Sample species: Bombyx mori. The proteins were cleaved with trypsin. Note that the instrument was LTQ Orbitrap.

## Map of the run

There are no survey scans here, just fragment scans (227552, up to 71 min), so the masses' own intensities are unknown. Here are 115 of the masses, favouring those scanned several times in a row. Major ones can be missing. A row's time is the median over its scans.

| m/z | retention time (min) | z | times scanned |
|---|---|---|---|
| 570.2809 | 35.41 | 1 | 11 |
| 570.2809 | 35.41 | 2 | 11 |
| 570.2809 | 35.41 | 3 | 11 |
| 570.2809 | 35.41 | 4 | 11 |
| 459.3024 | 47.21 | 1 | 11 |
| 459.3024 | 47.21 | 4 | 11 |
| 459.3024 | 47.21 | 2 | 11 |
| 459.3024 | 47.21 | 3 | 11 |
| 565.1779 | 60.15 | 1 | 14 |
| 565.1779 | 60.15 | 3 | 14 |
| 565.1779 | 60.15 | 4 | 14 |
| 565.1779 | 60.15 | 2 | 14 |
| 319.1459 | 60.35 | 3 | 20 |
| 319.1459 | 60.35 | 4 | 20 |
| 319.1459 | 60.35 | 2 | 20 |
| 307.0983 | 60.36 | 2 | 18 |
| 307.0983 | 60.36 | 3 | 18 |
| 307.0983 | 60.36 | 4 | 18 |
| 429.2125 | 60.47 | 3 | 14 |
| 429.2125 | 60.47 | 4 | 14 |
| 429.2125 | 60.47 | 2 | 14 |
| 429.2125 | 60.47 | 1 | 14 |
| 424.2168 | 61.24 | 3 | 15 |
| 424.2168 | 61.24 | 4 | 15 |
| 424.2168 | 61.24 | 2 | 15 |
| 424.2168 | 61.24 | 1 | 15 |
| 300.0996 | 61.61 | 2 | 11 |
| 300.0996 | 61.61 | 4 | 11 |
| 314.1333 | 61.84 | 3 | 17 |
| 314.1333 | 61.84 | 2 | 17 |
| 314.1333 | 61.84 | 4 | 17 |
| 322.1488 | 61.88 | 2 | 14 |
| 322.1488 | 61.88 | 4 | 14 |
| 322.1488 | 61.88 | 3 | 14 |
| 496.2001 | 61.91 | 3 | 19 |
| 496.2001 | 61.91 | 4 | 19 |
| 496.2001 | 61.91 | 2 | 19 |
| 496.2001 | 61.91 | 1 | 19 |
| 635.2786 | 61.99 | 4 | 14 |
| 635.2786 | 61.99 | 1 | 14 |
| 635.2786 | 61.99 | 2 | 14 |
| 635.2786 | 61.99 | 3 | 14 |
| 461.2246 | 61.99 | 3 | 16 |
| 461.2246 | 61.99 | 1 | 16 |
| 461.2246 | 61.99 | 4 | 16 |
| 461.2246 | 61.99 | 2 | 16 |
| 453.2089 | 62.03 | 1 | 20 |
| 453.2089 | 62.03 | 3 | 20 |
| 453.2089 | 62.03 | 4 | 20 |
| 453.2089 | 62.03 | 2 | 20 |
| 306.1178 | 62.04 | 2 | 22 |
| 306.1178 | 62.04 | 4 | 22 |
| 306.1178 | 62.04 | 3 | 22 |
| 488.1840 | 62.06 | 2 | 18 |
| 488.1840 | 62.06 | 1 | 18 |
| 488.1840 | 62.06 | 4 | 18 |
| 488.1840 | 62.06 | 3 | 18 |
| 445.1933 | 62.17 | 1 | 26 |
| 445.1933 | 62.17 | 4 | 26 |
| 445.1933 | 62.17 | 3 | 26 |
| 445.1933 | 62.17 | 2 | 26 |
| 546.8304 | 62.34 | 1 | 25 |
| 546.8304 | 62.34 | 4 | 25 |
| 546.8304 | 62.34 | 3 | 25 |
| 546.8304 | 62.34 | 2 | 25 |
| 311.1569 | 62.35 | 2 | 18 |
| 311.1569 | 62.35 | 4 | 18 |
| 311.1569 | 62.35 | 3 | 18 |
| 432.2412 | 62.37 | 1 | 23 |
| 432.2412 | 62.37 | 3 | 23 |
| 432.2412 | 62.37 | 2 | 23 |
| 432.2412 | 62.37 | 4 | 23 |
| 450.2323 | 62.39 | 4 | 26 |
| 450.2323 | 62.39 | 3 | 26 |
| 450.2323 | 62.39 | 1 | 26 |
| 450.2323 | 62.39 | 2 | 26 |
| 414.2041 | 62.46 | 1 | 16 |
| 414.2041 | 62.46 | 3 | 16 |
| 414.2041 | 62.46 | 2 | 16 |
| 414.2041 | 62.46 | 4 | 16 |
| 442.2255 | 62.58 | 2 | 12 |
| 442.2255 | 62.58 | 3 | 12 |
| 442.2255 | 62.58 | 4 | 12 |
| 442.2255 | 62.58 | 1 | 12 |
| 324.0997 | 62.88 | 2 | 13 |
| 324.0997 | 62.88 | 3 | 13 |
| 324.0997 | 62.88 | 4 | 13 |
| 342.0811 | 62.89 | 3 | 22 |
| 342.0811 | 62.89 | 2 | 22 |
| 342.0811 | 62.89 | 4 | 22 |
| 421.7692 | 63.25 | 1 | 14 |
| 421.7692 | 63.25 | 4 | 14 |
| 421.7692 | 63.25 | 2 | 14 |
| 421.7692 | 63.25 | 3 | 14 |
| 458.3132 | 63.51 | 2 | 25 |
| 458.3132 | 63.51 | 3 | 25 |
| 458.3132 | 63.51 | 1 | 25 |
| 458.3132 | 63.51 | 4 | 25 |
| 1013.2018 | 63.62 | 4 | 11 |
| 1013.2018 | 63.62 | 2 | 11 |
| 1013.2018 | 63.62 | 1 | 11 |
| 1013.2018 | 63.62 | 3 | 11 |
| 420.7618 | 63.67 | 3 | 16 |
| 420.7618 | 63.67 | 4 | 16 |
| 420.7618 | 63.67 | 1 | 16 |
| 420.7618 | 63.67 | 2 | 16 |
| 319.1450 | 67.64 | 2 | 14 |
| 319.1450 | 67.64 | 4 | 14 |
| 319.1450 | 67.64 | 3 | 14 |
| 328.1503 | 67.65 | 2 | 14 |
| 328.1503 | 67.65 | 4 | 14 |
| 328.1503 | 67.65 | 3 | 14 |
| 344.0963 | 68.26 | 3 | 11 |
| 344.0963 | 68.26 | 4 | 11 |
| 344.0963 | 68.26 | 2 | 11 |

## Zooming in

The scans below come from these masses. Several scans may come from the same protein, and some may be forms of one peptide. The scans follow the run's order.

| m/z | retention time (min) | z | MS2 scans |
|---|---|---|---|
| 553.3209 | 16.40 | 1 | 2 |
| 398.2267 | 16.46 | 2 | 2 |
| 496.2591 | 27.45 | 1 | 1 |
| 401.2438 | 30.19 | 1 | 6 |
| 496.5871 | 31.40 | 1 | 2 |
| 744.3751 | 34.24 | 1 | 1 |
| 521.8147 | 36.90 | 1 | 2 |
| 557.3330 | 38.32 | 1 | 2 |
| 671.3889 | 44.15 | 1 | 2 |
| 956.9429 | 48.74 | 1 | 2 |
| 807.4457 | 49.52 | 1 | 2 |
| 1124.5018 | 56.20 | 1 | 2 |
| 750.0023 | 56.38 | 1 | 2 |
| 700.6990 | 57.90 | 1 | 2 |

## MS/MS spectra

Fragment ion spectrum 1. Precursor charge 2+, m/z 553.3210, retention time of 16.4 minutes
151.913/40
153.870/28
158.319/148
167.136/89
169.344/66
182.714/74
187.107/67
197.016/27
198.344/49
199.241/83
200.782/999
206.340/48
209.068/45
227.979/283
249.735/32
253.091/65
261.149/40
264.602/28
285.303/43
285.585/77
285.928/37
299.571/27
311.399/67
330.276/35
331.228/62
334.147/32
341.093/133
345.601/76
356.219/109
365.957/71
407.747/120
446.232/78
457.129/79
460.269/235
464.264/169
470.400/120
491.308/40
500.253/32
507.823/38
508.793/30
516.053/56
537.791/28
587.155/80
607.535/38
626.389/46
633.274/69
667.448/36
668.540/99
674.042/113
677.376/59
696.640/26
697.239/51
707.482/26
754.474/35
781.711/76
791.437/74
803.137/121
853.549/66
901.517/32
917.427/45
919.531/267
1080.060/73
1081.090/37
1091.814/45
Possible peptides:
- HDVKPTLKPA (confidence 99%)
Assigned peaks: 919.531 is b8, 460.269 is b8^2, 791.437 is b7, 187.107 is y2, 853.549 is y8, 253.091 is b2, 626.389 is y6, 754.474 is y7, 334.147 is b3-H2O, 901.517 is b8-H2O, 508.793 is b9^2

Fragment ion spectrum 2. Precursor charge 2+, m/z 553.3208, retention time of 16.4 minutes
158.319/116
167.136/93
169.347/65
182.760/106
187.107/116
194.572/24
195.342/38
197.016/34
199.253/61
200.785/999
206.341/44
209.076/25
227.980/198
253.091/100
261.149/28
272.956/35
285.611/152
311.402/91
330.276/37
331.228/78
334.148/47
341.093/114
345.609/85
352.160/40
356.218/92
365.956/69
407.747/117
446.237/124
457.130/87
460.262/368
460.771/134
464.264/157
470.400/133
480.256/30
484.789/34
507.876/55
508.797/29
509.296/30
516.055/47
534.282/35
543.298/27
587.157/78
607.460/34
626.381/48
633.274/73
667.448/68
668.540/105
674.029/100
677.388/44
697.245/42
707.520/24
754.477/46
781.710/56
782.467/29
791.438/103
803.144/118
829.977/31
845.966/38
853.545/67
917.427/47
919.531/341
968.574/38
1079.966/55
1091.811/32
Same precursor as scan 1 and at about the same time. The peaks in common include that scan's b2, b7, b8, b9^2, y2, y6, y7 and y8.
Possible peptides:
- HDVKPTLKPA (confidence 99%)
Assigned peaks: 919.531 is b8, 187.107 is y2, 791.438 is b7, 253.091 is b2, 853.545 is y8, 626.381 is y6, 334.148 is b3-H2O, 754.477 is y7, 352.160 is b3, 968.574 is y9, 484.789 is y9^2, 480.256 is b4, 509.296 is b9^2 M+1, 508.797 is b9^2

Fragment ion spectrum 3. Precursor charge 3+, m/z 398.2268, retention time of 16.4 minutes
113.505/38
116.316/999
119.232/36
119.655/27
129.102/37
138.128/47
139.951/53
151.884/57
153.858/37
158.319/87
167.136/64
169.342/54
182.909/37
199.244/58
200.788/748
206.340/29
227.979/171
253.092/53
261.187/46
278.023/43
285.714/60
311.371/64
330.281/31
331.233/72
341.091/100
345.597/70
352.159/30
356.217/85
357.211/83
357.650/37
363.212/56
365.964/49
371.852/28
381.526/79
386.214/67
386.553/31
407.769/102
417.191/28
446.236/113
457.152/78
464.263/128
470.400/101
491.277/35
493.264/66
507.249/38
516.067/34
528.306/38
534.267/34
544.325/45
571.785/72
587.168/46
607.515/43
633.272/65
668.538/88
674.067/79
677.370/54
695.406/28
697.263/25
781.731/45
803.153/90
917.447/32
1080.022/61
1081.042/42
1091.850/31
Against scan 2, the neutral mass is about 87.03 Da heavier. The peaks in common include that scan's b2 and b3. Shifted by that mass, divided by the ion's charge: that scan's y9^2 to 528.306 (y10^2 here).
Possible peptides:
- HDVKPTLKPAS (confidence 70%)
Assigned peaks: 357.211 is y7^2, 253.092 is b2, 528.306 is y10^2, 352.159 is b3, 695.406 is y7-H2O

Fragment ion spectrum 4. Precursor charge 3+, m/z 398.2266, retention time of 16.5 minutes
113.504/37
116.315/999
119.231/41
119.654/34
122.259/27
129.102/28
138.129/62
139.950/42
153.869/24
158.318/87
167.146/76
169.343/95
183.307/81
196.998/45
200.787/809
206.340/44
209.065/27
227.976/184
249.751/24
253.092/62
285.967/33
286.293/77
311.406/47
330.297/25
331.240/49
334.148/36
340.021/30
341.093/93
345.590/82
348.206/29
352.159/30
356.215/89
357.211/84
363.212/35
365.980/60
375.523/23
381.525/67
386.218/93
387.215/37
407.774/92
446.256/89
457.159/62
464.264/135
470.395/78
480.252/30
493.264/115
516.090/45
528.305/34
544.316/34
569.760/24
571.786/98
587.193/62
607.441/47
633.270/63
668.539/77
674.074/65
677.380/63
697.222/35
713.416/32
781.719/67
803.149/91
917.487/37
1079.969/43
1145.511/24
Against scan 2, this peptide measures about 87.03 Da heavier. Recurring here: scan 2's b2, b3 and b4. Shifted by that mass, divided by the ion's charge: that scan's y6 to 713.416 (y7 here), y9^2 to 528.305 (y10^2 here).
Possible peptides:
- HDVKPTLKPAS (confidence 65%)
Assigned peaks: 357.211 is y7^2, 253.092 is b2, 387.215 is b7-H2O^2, 334.148 is b3-H2O, 528.305 is y10^2, 544.316 is b10^2, 713.416 is y7, 480.252 is b4, 352.159 is b3, 348.206 is y7-H2O^2

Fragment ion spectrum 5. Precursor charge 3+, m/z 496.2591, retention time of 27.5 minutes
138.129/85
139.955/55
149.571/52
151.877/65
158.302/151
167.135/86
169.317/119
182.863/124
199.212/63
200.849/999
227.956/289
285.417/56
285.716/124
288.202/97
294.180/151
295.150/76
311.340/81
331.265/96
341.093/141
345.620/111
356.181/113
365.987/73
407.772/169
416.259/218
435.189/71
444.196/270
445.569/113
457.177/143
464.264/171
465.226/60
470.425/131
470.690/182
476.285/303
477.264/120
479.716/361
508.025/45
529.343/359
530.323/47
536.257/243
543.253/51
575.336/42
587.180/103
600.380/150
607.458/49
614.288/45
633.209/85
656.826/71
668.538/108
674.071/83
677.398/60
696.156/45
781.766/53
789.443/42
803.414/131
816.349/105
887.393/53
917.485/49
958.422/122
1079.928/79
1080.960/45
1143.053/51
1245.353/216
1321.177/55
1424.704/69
Possible peptides:
- HIYEASDAALQLR (confidence 99%)
Assigned peaks: 479.716 is b9^2, 529.343 is y4, 444.196 is b8^2, 536.257 is b10^2, 416.259 is y3, 600.380 is y5, 958.422 is b9, 816.349 is b7, 288.202 is y2, 435.189 is b8-H2O^2, 656.826 is b12^2, 887.393 is b8, 543.253 is b4, 614.288 is b5

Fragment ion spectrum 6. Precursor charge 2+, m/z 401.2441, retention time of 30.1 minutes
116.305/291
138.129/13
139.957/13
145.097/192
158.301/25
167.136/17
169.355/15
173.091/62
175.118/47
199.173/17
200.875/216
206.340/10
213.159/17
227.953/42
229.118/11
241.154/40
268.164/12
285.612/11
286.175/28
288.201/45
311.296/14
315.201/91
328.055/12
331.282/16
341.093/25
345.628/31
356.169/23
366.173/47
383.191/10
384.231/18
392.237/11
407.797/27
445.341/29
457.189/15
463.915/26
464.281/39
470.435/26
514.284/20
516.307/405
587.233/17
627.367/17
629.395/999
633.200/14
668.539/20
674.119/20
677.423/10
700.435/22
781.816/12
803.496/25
Possible peptides:
- TAIDLIR (confidence 95%)
Assigned peaks: 629.395 is y5, 516.307 is y4, 145.097 is a2, 315.201 is y5^2, 173.091 is b2, 175.118 is y1, 288.201 is y2, 286.175 is b3, 700.435 is y6, 514.284 is b5, 627.367 is b6, 268.164 is b3-H2O, 392.237 is parent-H2O^2, 229.118 is internal ID, 383.191 is b4-H2O

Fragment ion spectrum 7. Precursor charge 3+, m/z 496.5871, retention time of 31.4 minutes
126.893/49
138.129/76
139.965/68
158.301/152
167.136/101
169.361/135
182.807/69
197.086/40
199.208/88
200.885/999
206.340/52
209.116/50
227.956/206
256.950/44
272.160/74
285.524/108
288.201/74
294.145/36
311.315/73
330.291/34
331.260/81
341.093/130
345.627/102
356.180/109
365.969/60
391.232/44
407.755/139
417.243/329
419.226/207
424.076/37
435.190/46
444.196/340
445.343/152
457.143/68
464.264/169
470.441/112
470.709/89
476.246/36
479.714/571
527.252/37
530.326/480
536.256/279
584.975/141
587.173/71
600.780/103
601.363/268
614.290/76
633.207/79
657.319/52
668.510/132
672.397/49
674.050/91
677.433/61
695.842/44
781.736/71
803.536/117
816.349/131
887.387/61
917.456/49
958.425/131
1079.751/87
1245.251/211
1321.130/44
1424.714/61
Relative to scan 5, the neutral mass is about 0.98 Da heavier. Recurring here: that scan's b5, b7, b8, b8^2, b9, b9^2, b10^2 and y2. Shifted by that mass, divided by the ion's charge: that scan's b12^2 to 657.319, y3 to 417.243, y4 to 530.326, y5 to 601.363.
Possible peptides:
- HIYEASDAALQ[+0.9840]LR (confidence 99%)
Assigned peaks: 479.714 is b9^2, 530.326 is y4, 444.196 is b8^2, 417.243 is y3, 536.256 is b10^2, 601.363 is y5, 958.425 is b9, 816.349 is b7, 600.780 is b11^2, 470.709 is b9-H2O^2, 614.290 is b5, 288.201 is y2, 887.387 is b8, 657.319 is b12^2, 672.397 is y6, 435.190 is b8-H2O^2, 527.252 is b10-H2O^2

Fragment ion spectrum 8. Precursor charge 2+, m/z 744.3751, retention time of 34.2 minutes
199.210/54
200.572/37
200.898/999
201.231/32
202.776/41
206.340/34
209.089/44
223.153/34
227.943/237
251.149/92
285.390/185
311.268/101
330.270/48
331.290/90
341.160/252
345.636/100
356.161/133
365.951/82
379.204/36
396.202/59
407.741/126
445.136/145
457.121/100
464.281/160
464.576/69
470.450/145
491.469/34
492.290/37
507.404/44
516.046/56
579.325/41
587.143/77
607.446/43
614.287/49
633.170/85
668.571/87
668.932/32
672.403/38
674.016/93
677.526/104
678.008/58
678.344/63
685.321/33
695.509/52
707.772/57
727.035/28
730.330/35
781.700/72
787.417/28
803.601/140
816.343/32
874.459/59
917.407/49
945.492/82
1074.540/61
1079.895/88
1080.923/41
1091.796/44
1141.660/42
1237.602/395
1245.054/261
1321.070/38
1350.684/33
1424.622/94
Same neutral mass as scan 7, at another charge, but 3 min later. The peaks in common include that scan's b5, b7 and y6.
Possible peptides:
- HIYEASDAALQ[+0.9840]LR (confidence 95%)
Assigned peaks: 1237.602 is y11, 251.149 is b2, 945.492 is y9, 1074.540 is y10, 396.202 is b3-H2O, 874.459 is y8, 614.287 is b5, 672.403 is y6, 223.153 is a2, 1350.684 is y12, 816.343 is b7, 787.417 is y7

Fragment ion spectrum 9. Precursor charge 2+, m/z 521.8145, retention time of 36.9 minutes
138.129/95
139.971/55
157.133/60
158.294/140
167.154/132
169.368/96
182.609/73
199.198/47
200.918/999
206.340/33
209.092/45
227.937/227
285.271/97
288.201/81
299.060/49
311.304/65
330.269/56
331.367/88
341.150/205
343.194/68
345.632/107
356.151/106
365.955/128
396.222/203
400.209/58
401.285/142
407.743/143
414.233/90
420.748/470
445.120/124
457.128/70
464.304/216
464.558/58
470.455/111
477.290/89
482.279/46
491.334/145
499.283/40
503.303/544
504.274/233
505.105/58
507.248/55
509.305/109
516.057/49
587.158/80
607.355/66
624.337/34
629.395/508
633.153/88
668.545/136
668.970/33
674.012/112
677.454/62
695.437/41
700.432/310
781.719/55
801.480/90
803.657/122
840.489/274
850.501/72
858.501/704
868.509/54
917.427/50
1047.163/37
Compared with scan 6, this peptide measures about 241.14 Da heavier. Shared peaks include scan 6's y2, y5 and y6. Shifted by that mass: scan 6's b2 to 414.233 (b5 here), b6 to 868.509 (b9 here).
Possible peptides:
- ALGTAIDLIR (confidence 99%)
Assigned peaks: 858.501 is y8, 629.395 is y5, 420.748 is y8-H2O^2, 700.432 is y6, 840.489 is y8-H2O, 396.222 is b5-H2O, 401.285 is y3, 509.305 is b6-H2O, 414.233 is b5, 801.480 is y7, 477.290 is y9-H2O^2, 288.201 is y2, 850.501 is b9-H2O, 343.194 is b4, 157.133 is a2, 868.509 is b9, 499.283 is y4-NH3, 624.337 is b7-H2O

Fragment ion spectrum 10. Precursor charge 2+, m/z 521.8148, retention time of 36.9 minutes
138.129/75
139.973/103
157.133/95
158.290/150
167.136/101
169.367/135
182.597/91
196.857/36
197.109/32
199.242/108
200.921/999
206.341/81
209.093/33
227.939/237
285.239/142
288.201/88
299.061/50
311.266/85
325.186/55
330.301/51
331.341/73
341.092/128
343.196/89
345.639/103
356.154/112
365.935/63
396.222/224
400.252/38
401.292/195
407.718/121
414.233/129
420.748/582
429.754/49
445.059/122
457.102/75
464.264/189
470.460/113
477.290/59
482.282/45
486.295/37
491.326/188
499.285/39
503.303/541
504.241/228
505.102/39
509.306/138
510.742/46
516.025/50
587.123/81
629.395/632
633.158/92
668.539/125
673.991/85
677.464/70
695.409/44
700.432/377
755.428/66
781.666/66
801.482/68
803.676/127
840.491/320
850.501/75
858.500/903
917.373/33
Same precursor as scan 9 and at about the same time. Shared peaks include that scan's b4, b5, y2, y5, y6, y7 and y8.
Possible peptides:
- ALGTAIDLIR (confidence 99%)
Assigned peaks: 858.500 is y8, 629.395 is y5, 420.748 is y8-H2O^2, 700.432 is y6, 840.491 is y8-H2O, 396.222 is b5-H2O, 509.306 is b6-H2O, 414.233 is b5, 157.133 is a2, 343.196 is b4, 288.201 is y2, 850.501 is b9-H2O, 801.482 is y7, 755.428 is b8, 477.290 is y9-H2O^2, 325.186 is b4-H2O, 429.754 is y8^2, 499.285 is y4-NH3, 486.295 is y9^2

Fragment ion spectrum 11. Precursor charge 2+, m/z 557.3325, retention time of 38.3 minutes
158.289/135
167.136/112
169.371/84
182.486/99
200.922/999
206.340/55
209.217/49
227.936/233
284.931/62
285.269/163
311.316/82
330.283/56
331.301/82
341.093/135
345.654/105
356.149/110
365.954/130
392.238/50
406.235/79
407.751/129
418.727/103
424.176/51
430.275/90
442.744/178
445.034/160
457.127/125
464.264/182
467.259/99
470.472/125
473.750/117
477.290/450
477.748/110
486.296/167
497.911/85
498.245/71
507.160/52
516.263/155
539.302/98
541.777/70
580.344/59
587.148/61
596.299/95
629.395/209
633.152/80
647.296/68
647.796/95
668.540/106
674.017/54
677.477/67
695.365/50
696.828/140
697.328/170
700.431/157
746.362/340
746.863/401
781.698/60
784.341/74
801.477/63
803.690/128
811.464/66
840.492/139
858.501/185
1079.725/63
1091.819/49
Relative to scan 10, this peptide measures about 71.04 Da heavier. The peaks in common include scan 10's y5, y6, y7, y8 and y9^2.
Possible peptides:
- AALGTAIDLIR (confidence 99%)
Assigned peaks: 477.290 is y9-H2O^2, 629.395 is y5, 858.501 is y8, 486.296 is y9^2, 700.431 is y6, 840.492 is y8-H2O, 467.259 is b6-H2O, 801.477 is y7, 580.344 is b7-H2O, 695.365 is b8-H2O, 392.238 is y7-H2O^2

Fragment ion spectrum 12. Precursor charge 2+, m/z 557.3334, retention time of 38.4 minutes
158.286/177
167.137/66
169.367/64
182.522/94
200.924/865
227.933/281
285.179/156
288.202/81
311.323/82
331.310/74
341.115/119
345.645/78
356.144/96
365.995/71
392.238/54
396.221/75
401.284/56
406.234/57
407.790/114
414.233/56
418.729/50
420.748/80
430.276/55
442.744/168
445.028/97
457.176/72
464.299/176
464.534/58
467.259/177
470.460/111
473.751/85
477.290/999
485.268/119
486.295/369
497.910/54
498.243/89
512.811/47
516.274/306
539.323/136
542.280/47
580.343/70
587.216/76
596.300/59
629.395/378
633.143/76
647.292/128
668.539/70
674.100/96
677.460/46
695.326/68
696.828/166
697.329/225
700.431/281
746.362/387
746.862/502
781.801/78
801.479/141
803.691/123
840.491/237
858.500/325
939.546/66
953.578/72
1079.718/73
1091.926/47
Same precursor as scan 11 and at about the same time. The peaks in common include scan 11's y5, y6, y7, y8 and y9^2.
Possible peptides:
- AALGTAIDLIR (confidence 99%)
Assigned peaks: 477.290 is y9-H2O^2, 629.395 is y5, 486.295 is y9^2, 858.500 is y8, 700.431 is y6, 840.491 is y8-H2O, 467.259 is b6-H2O, 801.479 is y7, 485.268 is b6, 288.202 is y2, 420.748 is y8-H2O^2, 396.221 is b5-H2O, 953.578 is y9-H2O, 580.343 is b7-H2O, 939.546 is b10, 414.233 is b5, 401.284 is y3, 392.238 is y7-H2O^2, 512.811 is y10-H2O^2

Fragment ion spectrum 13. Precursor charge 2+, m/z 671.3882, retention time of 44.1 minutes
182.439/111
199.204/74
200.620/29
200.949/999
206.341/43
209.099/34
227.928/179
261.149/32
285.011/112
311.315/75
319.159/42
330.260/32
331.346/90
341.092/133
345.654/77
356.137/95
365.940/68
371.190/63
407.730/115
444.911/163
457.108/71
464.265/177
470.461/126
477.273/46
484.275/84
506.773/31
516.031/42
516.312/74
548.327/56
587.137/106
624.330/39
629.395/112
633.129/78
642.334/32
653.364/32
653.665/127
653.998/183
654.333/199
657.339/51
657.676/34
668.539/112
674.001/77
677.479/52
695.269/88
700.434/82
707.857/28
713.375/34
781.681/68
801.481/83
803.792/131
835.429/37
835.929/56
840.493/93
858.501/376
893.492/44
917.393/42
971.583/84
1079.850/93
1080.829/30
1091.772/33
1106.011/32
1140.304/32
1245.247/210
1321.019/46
Compared with scan 12, this peptide measures about 228.11 Da heavier. The peaks in common include that scan's y5, y6, y7 and y8. Shifted by that mass: scan 12's b5 to 642.334 (b7 here), b6 to 713.375 (b8 here), y2 to 516.312 (y4 here).
Possible peptides:
- IDAALGTAIDLIR (confidence 99%)
Assigned peaks: 858.501 is y8, 629.395 is y5, 840.493 is y8-H2O, 971.583 is y9, 484.275 is b5, 801.481 is y7, 700.434 is y6, 516.312 is y4, 371.190 is b4, 548.327 is y11-H2O^2, 624.330 is b7-H2O, 713.375 is b8, 642.334 is b7

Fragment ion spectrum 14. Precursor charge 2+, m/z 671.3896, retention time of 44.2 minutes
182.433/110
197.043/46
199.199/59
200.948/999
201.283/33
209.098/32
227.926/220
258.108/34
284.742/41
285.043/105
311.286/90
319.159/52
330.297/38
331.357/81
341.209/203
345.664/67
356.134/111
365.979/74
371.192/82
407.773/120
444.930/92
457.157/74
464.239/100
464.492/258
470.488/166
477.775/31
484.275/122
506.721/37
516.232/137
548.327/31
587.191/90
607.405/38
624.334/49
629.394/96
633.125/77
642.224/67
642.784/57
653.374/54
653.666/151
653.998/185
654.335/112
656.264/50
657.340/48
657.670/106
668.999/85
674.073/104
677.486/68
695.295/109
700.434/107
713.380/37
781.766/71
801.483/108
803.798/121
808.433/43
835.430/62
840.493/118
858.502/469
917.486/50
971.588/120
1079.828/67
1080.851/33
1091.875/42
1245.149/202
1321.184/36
Same precursor as scan 13 and at about the same time. Recurring here: that scan's b4, b5, b8, y5, y6, y7, y8 and y9.
Possible peptides:
- IDAALGTAIDLIR (confidence 90%)
Assigned peaks: 858.502 is y8, 484.275 is b5, 971.588 is y9, 840.493 is y8-H2O, 801.483 is y7, 700.434 is y6, 629.394 is y5, 371.192 is b4, 624.334 is b7-H2O, 713.380 is b8, 548.327 is y11-H2O^2

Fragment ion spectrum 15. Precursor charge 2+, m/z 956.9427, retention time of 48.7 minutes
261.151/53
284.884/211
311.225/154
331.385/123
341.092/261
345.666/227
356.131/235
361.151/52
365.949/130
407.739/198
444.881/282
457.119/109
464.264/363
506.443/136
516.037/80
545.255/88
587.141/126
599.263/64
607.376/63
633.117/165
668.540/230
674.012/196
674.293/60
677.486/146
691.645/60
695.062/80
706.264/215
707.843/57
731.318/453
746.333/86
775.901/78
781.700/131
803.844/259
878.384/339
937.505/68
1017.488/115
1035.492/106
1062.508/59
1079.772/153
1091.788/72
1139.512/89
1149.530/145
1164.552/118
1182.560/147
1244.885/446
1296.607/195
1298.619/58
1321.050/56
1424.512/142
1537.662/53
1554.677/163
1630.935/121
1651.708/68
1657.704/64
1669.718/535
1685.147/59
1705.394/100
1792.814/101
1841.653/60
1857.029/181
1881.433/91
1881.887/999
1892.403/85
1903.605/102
Possible peptides:
- SDEATIFSLAFGEDADPK (confidence 99%)
Assigned peaks: 1669.718 is b16, 731.318 is y7, 878.384 is y8, 1296.607 is y12, 1554.677 is b15, 1182.560 is b11, 1149.530 is y11, 1164.552 is b11-H2O, 1017.488 is b10-H2O, 1035.492 is b10, 545.255 is y5, 746.333 is b7-H2O, 1651.708 is b16-H2O, 599.263 is b6-H2O, 674.293 is y6, 1062.508 is y10

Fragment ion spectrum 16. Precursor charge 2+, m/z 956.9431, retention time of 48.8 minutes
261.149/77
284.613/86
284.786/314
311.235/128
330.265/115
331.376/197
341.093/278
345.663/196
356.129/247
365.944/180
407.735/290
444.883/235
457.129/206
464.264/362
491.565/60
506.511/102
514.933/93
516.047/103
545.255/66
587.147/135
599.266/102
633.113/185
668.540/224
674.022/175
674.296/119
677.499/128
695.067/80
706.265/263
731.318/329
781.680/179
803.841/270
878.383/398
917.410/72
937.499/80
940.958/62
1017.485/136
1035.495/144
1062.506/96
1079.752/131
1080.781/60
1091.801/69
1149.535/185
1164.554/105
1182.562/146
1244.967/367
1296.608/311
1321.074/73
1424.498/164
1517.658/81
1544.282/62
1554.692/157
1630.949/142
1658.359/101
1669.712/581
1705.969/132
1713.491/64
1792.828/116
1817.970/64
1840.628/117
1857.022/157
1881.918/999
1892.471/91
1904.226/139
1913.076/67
The same precursor as scan 15 and at about the same time. The peaks in common include scan 15's b16, y5, y6, y7, y8, y10, y11 and y12.
Possible peptides:
- SDEATIFSLAFGEDADPK (confidence 99%)
Assigned peaks: 1669.712 is b16, 878.383 is y8, 731.318 is y7, 1296.608 is y12, 1149.535 is y11, 1554.692 is b15, 1182.562 is b11, 1035.495 is b10, 1017.485 is b10-H2O, 674.296 is y6, 1164.554 is b11-H2O, 599.266 is b6-H2O, 1062.506 is y10, 545.255 is y5

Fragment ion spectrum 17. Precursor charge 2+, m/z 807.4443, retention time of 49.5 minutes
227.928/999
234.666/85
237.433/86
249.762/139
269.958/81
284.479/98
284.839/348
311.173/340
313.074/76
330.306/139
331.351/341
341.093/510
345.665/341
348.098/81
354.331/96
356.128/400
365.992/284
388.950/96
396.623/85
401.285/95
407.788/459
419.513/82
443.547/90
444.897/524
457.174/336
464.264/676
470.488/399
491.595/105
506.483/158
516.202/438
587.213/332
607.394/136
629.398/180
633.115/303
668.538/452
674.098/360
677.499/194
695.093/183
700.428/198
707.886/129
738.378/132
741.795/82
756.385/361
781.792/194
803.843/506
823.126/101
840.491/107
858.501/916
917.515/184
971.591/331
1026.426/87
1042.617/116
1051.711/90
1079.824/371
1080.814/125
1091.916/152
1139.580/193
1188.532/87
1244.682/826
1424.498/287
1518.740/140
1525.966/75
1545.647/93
Compared with scan 14, the neutral mass is about 272.11 Da heavier. The peaks in common include scan 14's y5, y6, y8 and y9. Moved by the same mass: that scan's b5 to 756.385 (b8 here).
Possible peptides:
- GTNIDAALGTAIDLIR (confidence 90%)
Assigned peaks: 858.501 is y8, 756.385 is b8, 971.591 is y9, 700.428 is y6, 629.398 is y5, 738.378 is b8-H2O, 1042.617 is y10, 840.491 is y8-H2O, 401.285 is y3

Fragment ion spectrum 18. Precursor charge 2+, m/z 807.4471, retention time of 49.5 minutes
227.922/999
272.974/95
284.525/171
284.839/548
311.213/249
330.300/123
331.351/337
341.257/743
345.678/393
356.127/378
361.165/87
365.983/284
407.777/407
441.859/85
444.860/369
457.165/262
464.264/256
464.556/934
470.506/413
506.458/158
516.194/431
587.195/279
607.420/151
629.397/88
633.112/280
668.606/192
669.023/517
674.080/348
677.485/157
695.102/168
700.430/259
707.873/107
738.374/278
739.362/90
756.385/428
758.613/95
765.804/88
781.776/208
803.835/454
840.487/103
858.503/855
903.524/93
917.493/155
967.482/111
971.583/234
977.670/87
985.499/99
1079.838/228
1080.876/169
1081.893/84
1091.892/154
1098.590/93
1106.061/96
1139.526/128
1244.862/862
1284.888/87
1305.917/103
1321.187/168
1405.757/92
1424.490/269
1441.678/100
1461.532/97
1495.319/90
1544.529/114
The same precursor as scan 17 and at about the same time. Shared peaks include that scan's b8, y5, y6, y8 and y9.
Possible peptides:
- GTNIDAALGTAIDLIR (confidence 70%)
Assigned peaks: 858.503 is y8, 756.385 is b8, 738.374 is b8-H2O, 700.430 is y6, 971.583 is y9, 967.482 is b11-H2O, 840.487 is y8-H2O, 985.499 is b11, 1098.590 is b12, 739.362 is b8-NH3, 629.397 is y5

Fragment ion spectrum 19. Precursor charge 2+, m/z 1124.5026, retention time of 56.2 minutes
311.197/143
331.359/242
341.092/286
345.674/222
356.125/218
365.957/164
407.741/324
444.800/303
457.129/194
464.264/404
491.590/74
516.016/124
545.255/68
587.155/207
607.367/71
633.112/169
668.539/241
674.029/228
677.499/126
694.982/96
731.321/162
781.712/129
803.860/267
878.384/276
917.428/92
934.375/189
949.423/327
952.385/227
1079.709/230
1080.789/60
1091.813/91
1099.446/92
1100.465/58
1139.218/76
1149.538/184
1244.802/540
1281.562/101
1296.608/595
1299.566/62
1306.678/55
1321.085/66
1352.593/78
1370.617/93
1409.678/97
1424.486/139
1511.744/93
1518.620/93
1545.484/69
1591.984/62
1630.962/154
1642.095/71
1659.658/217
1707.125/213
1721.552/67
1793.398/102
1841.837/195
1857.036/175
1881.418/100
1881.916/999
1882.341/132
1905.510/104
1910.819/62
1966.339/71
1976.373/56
Against scan 16, the neutral mass is about 335.12 Da heavier. The peaks in common include scan 16's y5, y7, y8, y11 and y12. Shifted by that mass: scan 16's b10 to 1370.617 (b13 here).
Possible peptides:
- N[+0.9840]YGSDEATIFSLAFGEDADPK (confidence 80%)
Assigned peaks: 1296.608 is y12, 949.423 is y9, 878.384 is y8, 952.385 is b9, 934.375 is b9-H2O, 1149.538 is y11, 731.321 is y7, 1281.562 is b12-H2O, 1409.678 is y13, 1370.617 is b13, 1099.446 is b10, 1352.593 is b13-H2O, 545.255 is y5, 1299.566 is b12

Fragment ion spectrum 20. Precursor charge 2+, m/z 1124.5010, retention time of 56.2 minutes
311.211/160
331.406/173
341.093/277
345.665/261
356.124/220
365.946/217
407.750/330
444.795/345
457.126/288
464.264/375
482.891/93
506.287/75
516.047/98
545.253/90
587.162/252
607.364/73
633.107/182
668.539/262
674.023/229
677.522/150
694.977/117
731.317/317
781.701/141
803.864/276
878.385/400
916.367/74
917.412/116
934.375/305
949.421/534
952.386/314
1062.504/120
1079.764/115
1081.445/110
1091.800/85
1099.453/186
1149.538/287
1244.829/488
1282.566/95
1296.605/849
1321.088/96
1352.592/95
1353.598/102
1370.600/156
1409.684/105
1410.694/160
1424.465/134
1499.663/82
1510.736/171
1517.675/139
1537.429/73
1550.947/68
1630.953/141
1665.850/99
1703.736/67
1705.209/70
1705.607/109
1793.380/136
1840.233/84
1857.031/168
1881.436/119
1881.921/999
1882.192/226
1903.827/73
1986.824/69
Compared with scan 16, this peptide measures about 335.12 Da heavier. Shared peaks include that scan's y5, y7, y8, y10, y11 and y12. Moved by the same mass: scan 16's b10 to 1370.600 (b13 here), b11 to 1517.675 (b14 here).
Possible peptides:
- N[+0.9840]YGSDEATIFSLAFGEDADPK (confidence 85%)
Assigned peaks: 1296.605 is y12, 949.421 is y9, 878.385 is y8, 731.317 is y7, 952.386 is b9, 934.375 is b9-H2O, 1149.538 is y11, 1099.453 is b10, 1510.736 is y14, 1410.694 is y13 M+1, 1370.600 is b13, 1517.675 is b14, 1062.504 is y10, 1081.445 is b10-H2O, 1409.684 is y13, 1353.598 is b13-H2O M+1, 1352.592 is b13-H2O, 545.253 is y5, 1499.663 is b14-H2O, 1986.824 is b19-H2O, 1703.736 is b16

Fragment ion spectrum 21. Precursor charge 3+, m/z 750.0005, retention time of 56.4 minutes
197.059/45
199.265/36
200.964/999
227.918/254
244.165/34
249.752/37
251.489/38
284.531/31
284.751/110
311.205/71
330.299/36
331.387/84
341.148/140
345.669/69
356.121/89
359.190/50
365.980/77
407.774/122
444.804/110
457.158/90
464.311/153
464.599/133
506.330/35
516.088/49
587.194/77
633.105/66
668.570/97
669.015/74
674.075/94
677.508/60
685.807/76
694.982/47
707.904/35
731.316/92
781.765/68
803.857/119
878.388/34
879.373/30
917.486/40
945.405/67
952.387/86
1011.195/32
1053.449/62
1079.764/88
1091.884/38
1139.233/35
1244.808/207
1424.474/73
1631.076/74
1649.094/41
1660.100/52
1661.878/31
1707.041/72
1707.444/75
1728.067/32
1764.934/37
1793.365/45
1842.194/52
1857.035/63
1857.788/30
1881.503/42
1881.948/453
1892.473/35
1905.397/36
Possible peptides:
- N[+0.9840]YGSDEATIFSLAFGEDADPK (confidence 40%)
Assigned peaks: 731.316 is y7, 952.387 is b9, 359.190 is y3, 244.165 is y2, 878.388 is y8

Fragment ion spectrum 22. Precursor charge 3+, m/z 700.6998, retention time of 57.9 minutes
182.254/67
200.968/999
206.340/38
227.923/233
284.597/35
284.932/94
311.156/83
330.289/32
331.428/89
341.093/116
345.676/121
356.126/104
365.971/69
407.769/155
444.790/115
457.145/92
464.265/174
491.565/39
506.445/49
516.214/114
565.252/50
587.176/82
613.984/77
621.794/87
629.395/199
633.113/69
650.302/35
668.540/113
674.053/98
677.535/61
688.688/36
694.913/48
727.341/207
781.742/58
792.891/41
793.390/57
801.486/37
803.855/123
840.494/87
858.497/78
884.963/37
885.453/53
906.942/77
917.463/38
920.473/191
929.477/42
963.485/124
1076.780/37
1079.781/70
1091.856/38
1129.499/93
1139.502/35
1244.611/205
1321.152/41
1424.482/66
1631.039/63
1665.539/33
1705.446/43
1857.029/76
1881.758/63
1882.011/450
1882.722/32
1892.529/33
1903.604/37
Against scan 14, the neutral mass is about 758.31 Da heavier. The peaks in common include scan 14's y5, y7 and y8. Shifted by that mass: that scan's b4 to 1129.499 (b12 here).
Possible peptides:
- LEAN[+0.9840]GGTN[+0.9840]IDAALGTAIDLIR (confidence 70%)
Assigned peaks: 629.395 is y5, 920.473 is y19-H2O^2, 1129.499 is b12, 840.494 is y8-H2O, 858.497 is y8, 885.453 is y18-NH3^2, 929.477 is y19^2, 801.486 is y7, 884.963 is y18-H2O^2

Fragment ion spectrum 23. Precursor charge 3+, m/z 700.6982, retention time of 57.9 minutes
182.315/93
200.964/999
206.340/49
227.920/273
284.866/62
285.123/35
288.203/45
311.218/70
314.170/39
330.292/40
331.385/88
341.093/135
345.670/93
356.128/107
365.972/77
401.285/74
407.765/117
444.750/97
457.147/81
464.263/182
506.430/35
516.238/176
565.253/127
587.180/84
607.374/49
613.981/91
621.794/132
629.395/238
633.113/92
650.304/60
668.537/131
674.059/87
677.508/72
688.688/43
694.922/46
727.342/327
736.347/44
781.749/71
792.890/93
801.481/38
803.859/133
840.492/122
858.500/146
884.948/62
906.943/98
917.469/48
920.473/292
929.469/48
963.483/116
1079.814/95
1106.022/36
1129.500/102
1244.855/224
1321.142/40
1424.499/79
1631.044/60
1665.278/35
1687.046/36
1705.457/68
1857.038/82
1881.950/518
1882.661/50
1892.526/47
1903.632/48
Compared with scan 17, this peptide measures about 486.20 Da heavier. Shared peaks include scan 17's y3, y5 and y8.
Possible peptides:
- LEAN[+0.9840]GGTN[+0.9840]IDAALGTAIDLIR (confidence 80%)
Assigned peaks: 920.473 is y19-H2O^2, 629.395 is y5, 858.500 is y8, 840.492 is y8-H2O, 1129.500 is b12, 401.285 is y3, 884.948 is y18-H2O^2, 929.469 is y19^2, 288.203 is y2, 314.170 is b3, 801.481 is y7

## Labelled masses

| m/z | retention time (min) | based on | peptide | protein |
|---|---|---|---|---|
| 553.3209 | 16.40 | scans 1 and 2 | HDVKPTLKPA | Inter-alpha-trypsin inhibitor heavy chain H4-like (A0A8R2HM57) |
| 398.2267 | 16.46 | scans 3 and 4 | HDVKPTLKPAS (uncertain) | Inter-alpha-trypsin inhibitor heavy chain H4-like (A0A8R2HM57), if the peptide is right |
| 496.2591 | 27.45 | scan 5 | HIYEASDAALQLR | Inter-alpha-trypsin inhibitor heavy chain H4-like (A0A8R2HM57) |
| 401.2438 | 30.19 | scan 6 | TAIDLIR | Inter-alpha-trypsin inhibitor heavy chain H4-like (A0A8R2HM57) |
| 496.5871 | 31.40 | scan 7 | HIYEASDAALQ[+0.9840]LR | Inter-alpha-trypsin inhibitor heavy chain H4-like (A0A8R2HM57) |
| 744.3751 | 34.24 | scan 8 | HIYEASDAALQ[+0.9840]LR | Inter-alpha-trypsin inhibitor heavy chain H4-like (A0A8R2HM57) |
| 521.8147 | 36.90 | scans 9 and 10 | ALGTAIDLIR | Inter-alpha-trypsin inhibitor heavy chain H4-like (A0A8R2HM57) |
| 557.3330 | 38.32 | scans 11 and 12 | AALGTAIDLIR | Inter-alpha-trypsin inhibitor heavy chain H4-like (A0A8R2HM57) |
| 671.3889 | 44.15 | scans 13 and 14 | IDAALGTAIDLIR | Inter-alpha-trypsin inhibitor heavy chain H4-like (A0A8R2HM57) |
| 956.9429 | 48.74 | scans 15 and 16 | SDEATIFSLAFGEDADPK | Inter-alpha-trypsin inhibitor heavy chain H4-like (A0A8R2HM57) |
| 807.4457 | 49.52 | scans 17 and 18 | GTNIDAALGTAIDLIR | Inter-alpha-trypsin inhibitor heavy chain H4-like (A0A8R2HM57) |
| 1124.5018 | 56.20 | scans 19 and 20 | N[+0.9840]YGSDEATIFSLAFGEDADPK | Inter-alpha-trypsin inhibitor heavy chain H4-like (A0A8R2HM57) |
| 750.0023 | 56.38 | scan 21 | N[+0.9840]YGSDEATIFSLAFGEDADPK (only a guess) | Inter-alpha-trypsin inhibitor heavy chain H4-like (A0A8R2HM57), if the peptide is right |
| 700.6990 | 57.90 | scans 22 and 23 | LEAN[+0.9840]GGTN[+0.9840]IDAALGTAIDLIR (uncertain) | Inter-alpha-trypsin inhibitor heavy chain H4-like (A0A8R2HM57), if the peptide is right |

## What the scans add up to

- Scans 1, 2, 5, 6, 7, 8, 9, 10, 11, 12, 13, 14, 15, 16, 17 and 20: 9 peptides of Inter-alpha-trypsin inhibitor heavy chain H4-like (A0A8R2HM57). These scans cover residues 385-394, 417-432, 482-502 and 517-529 of its 898 residues. Scans 3, 4, 18, 19, 21, 22 and 23 may belong here too.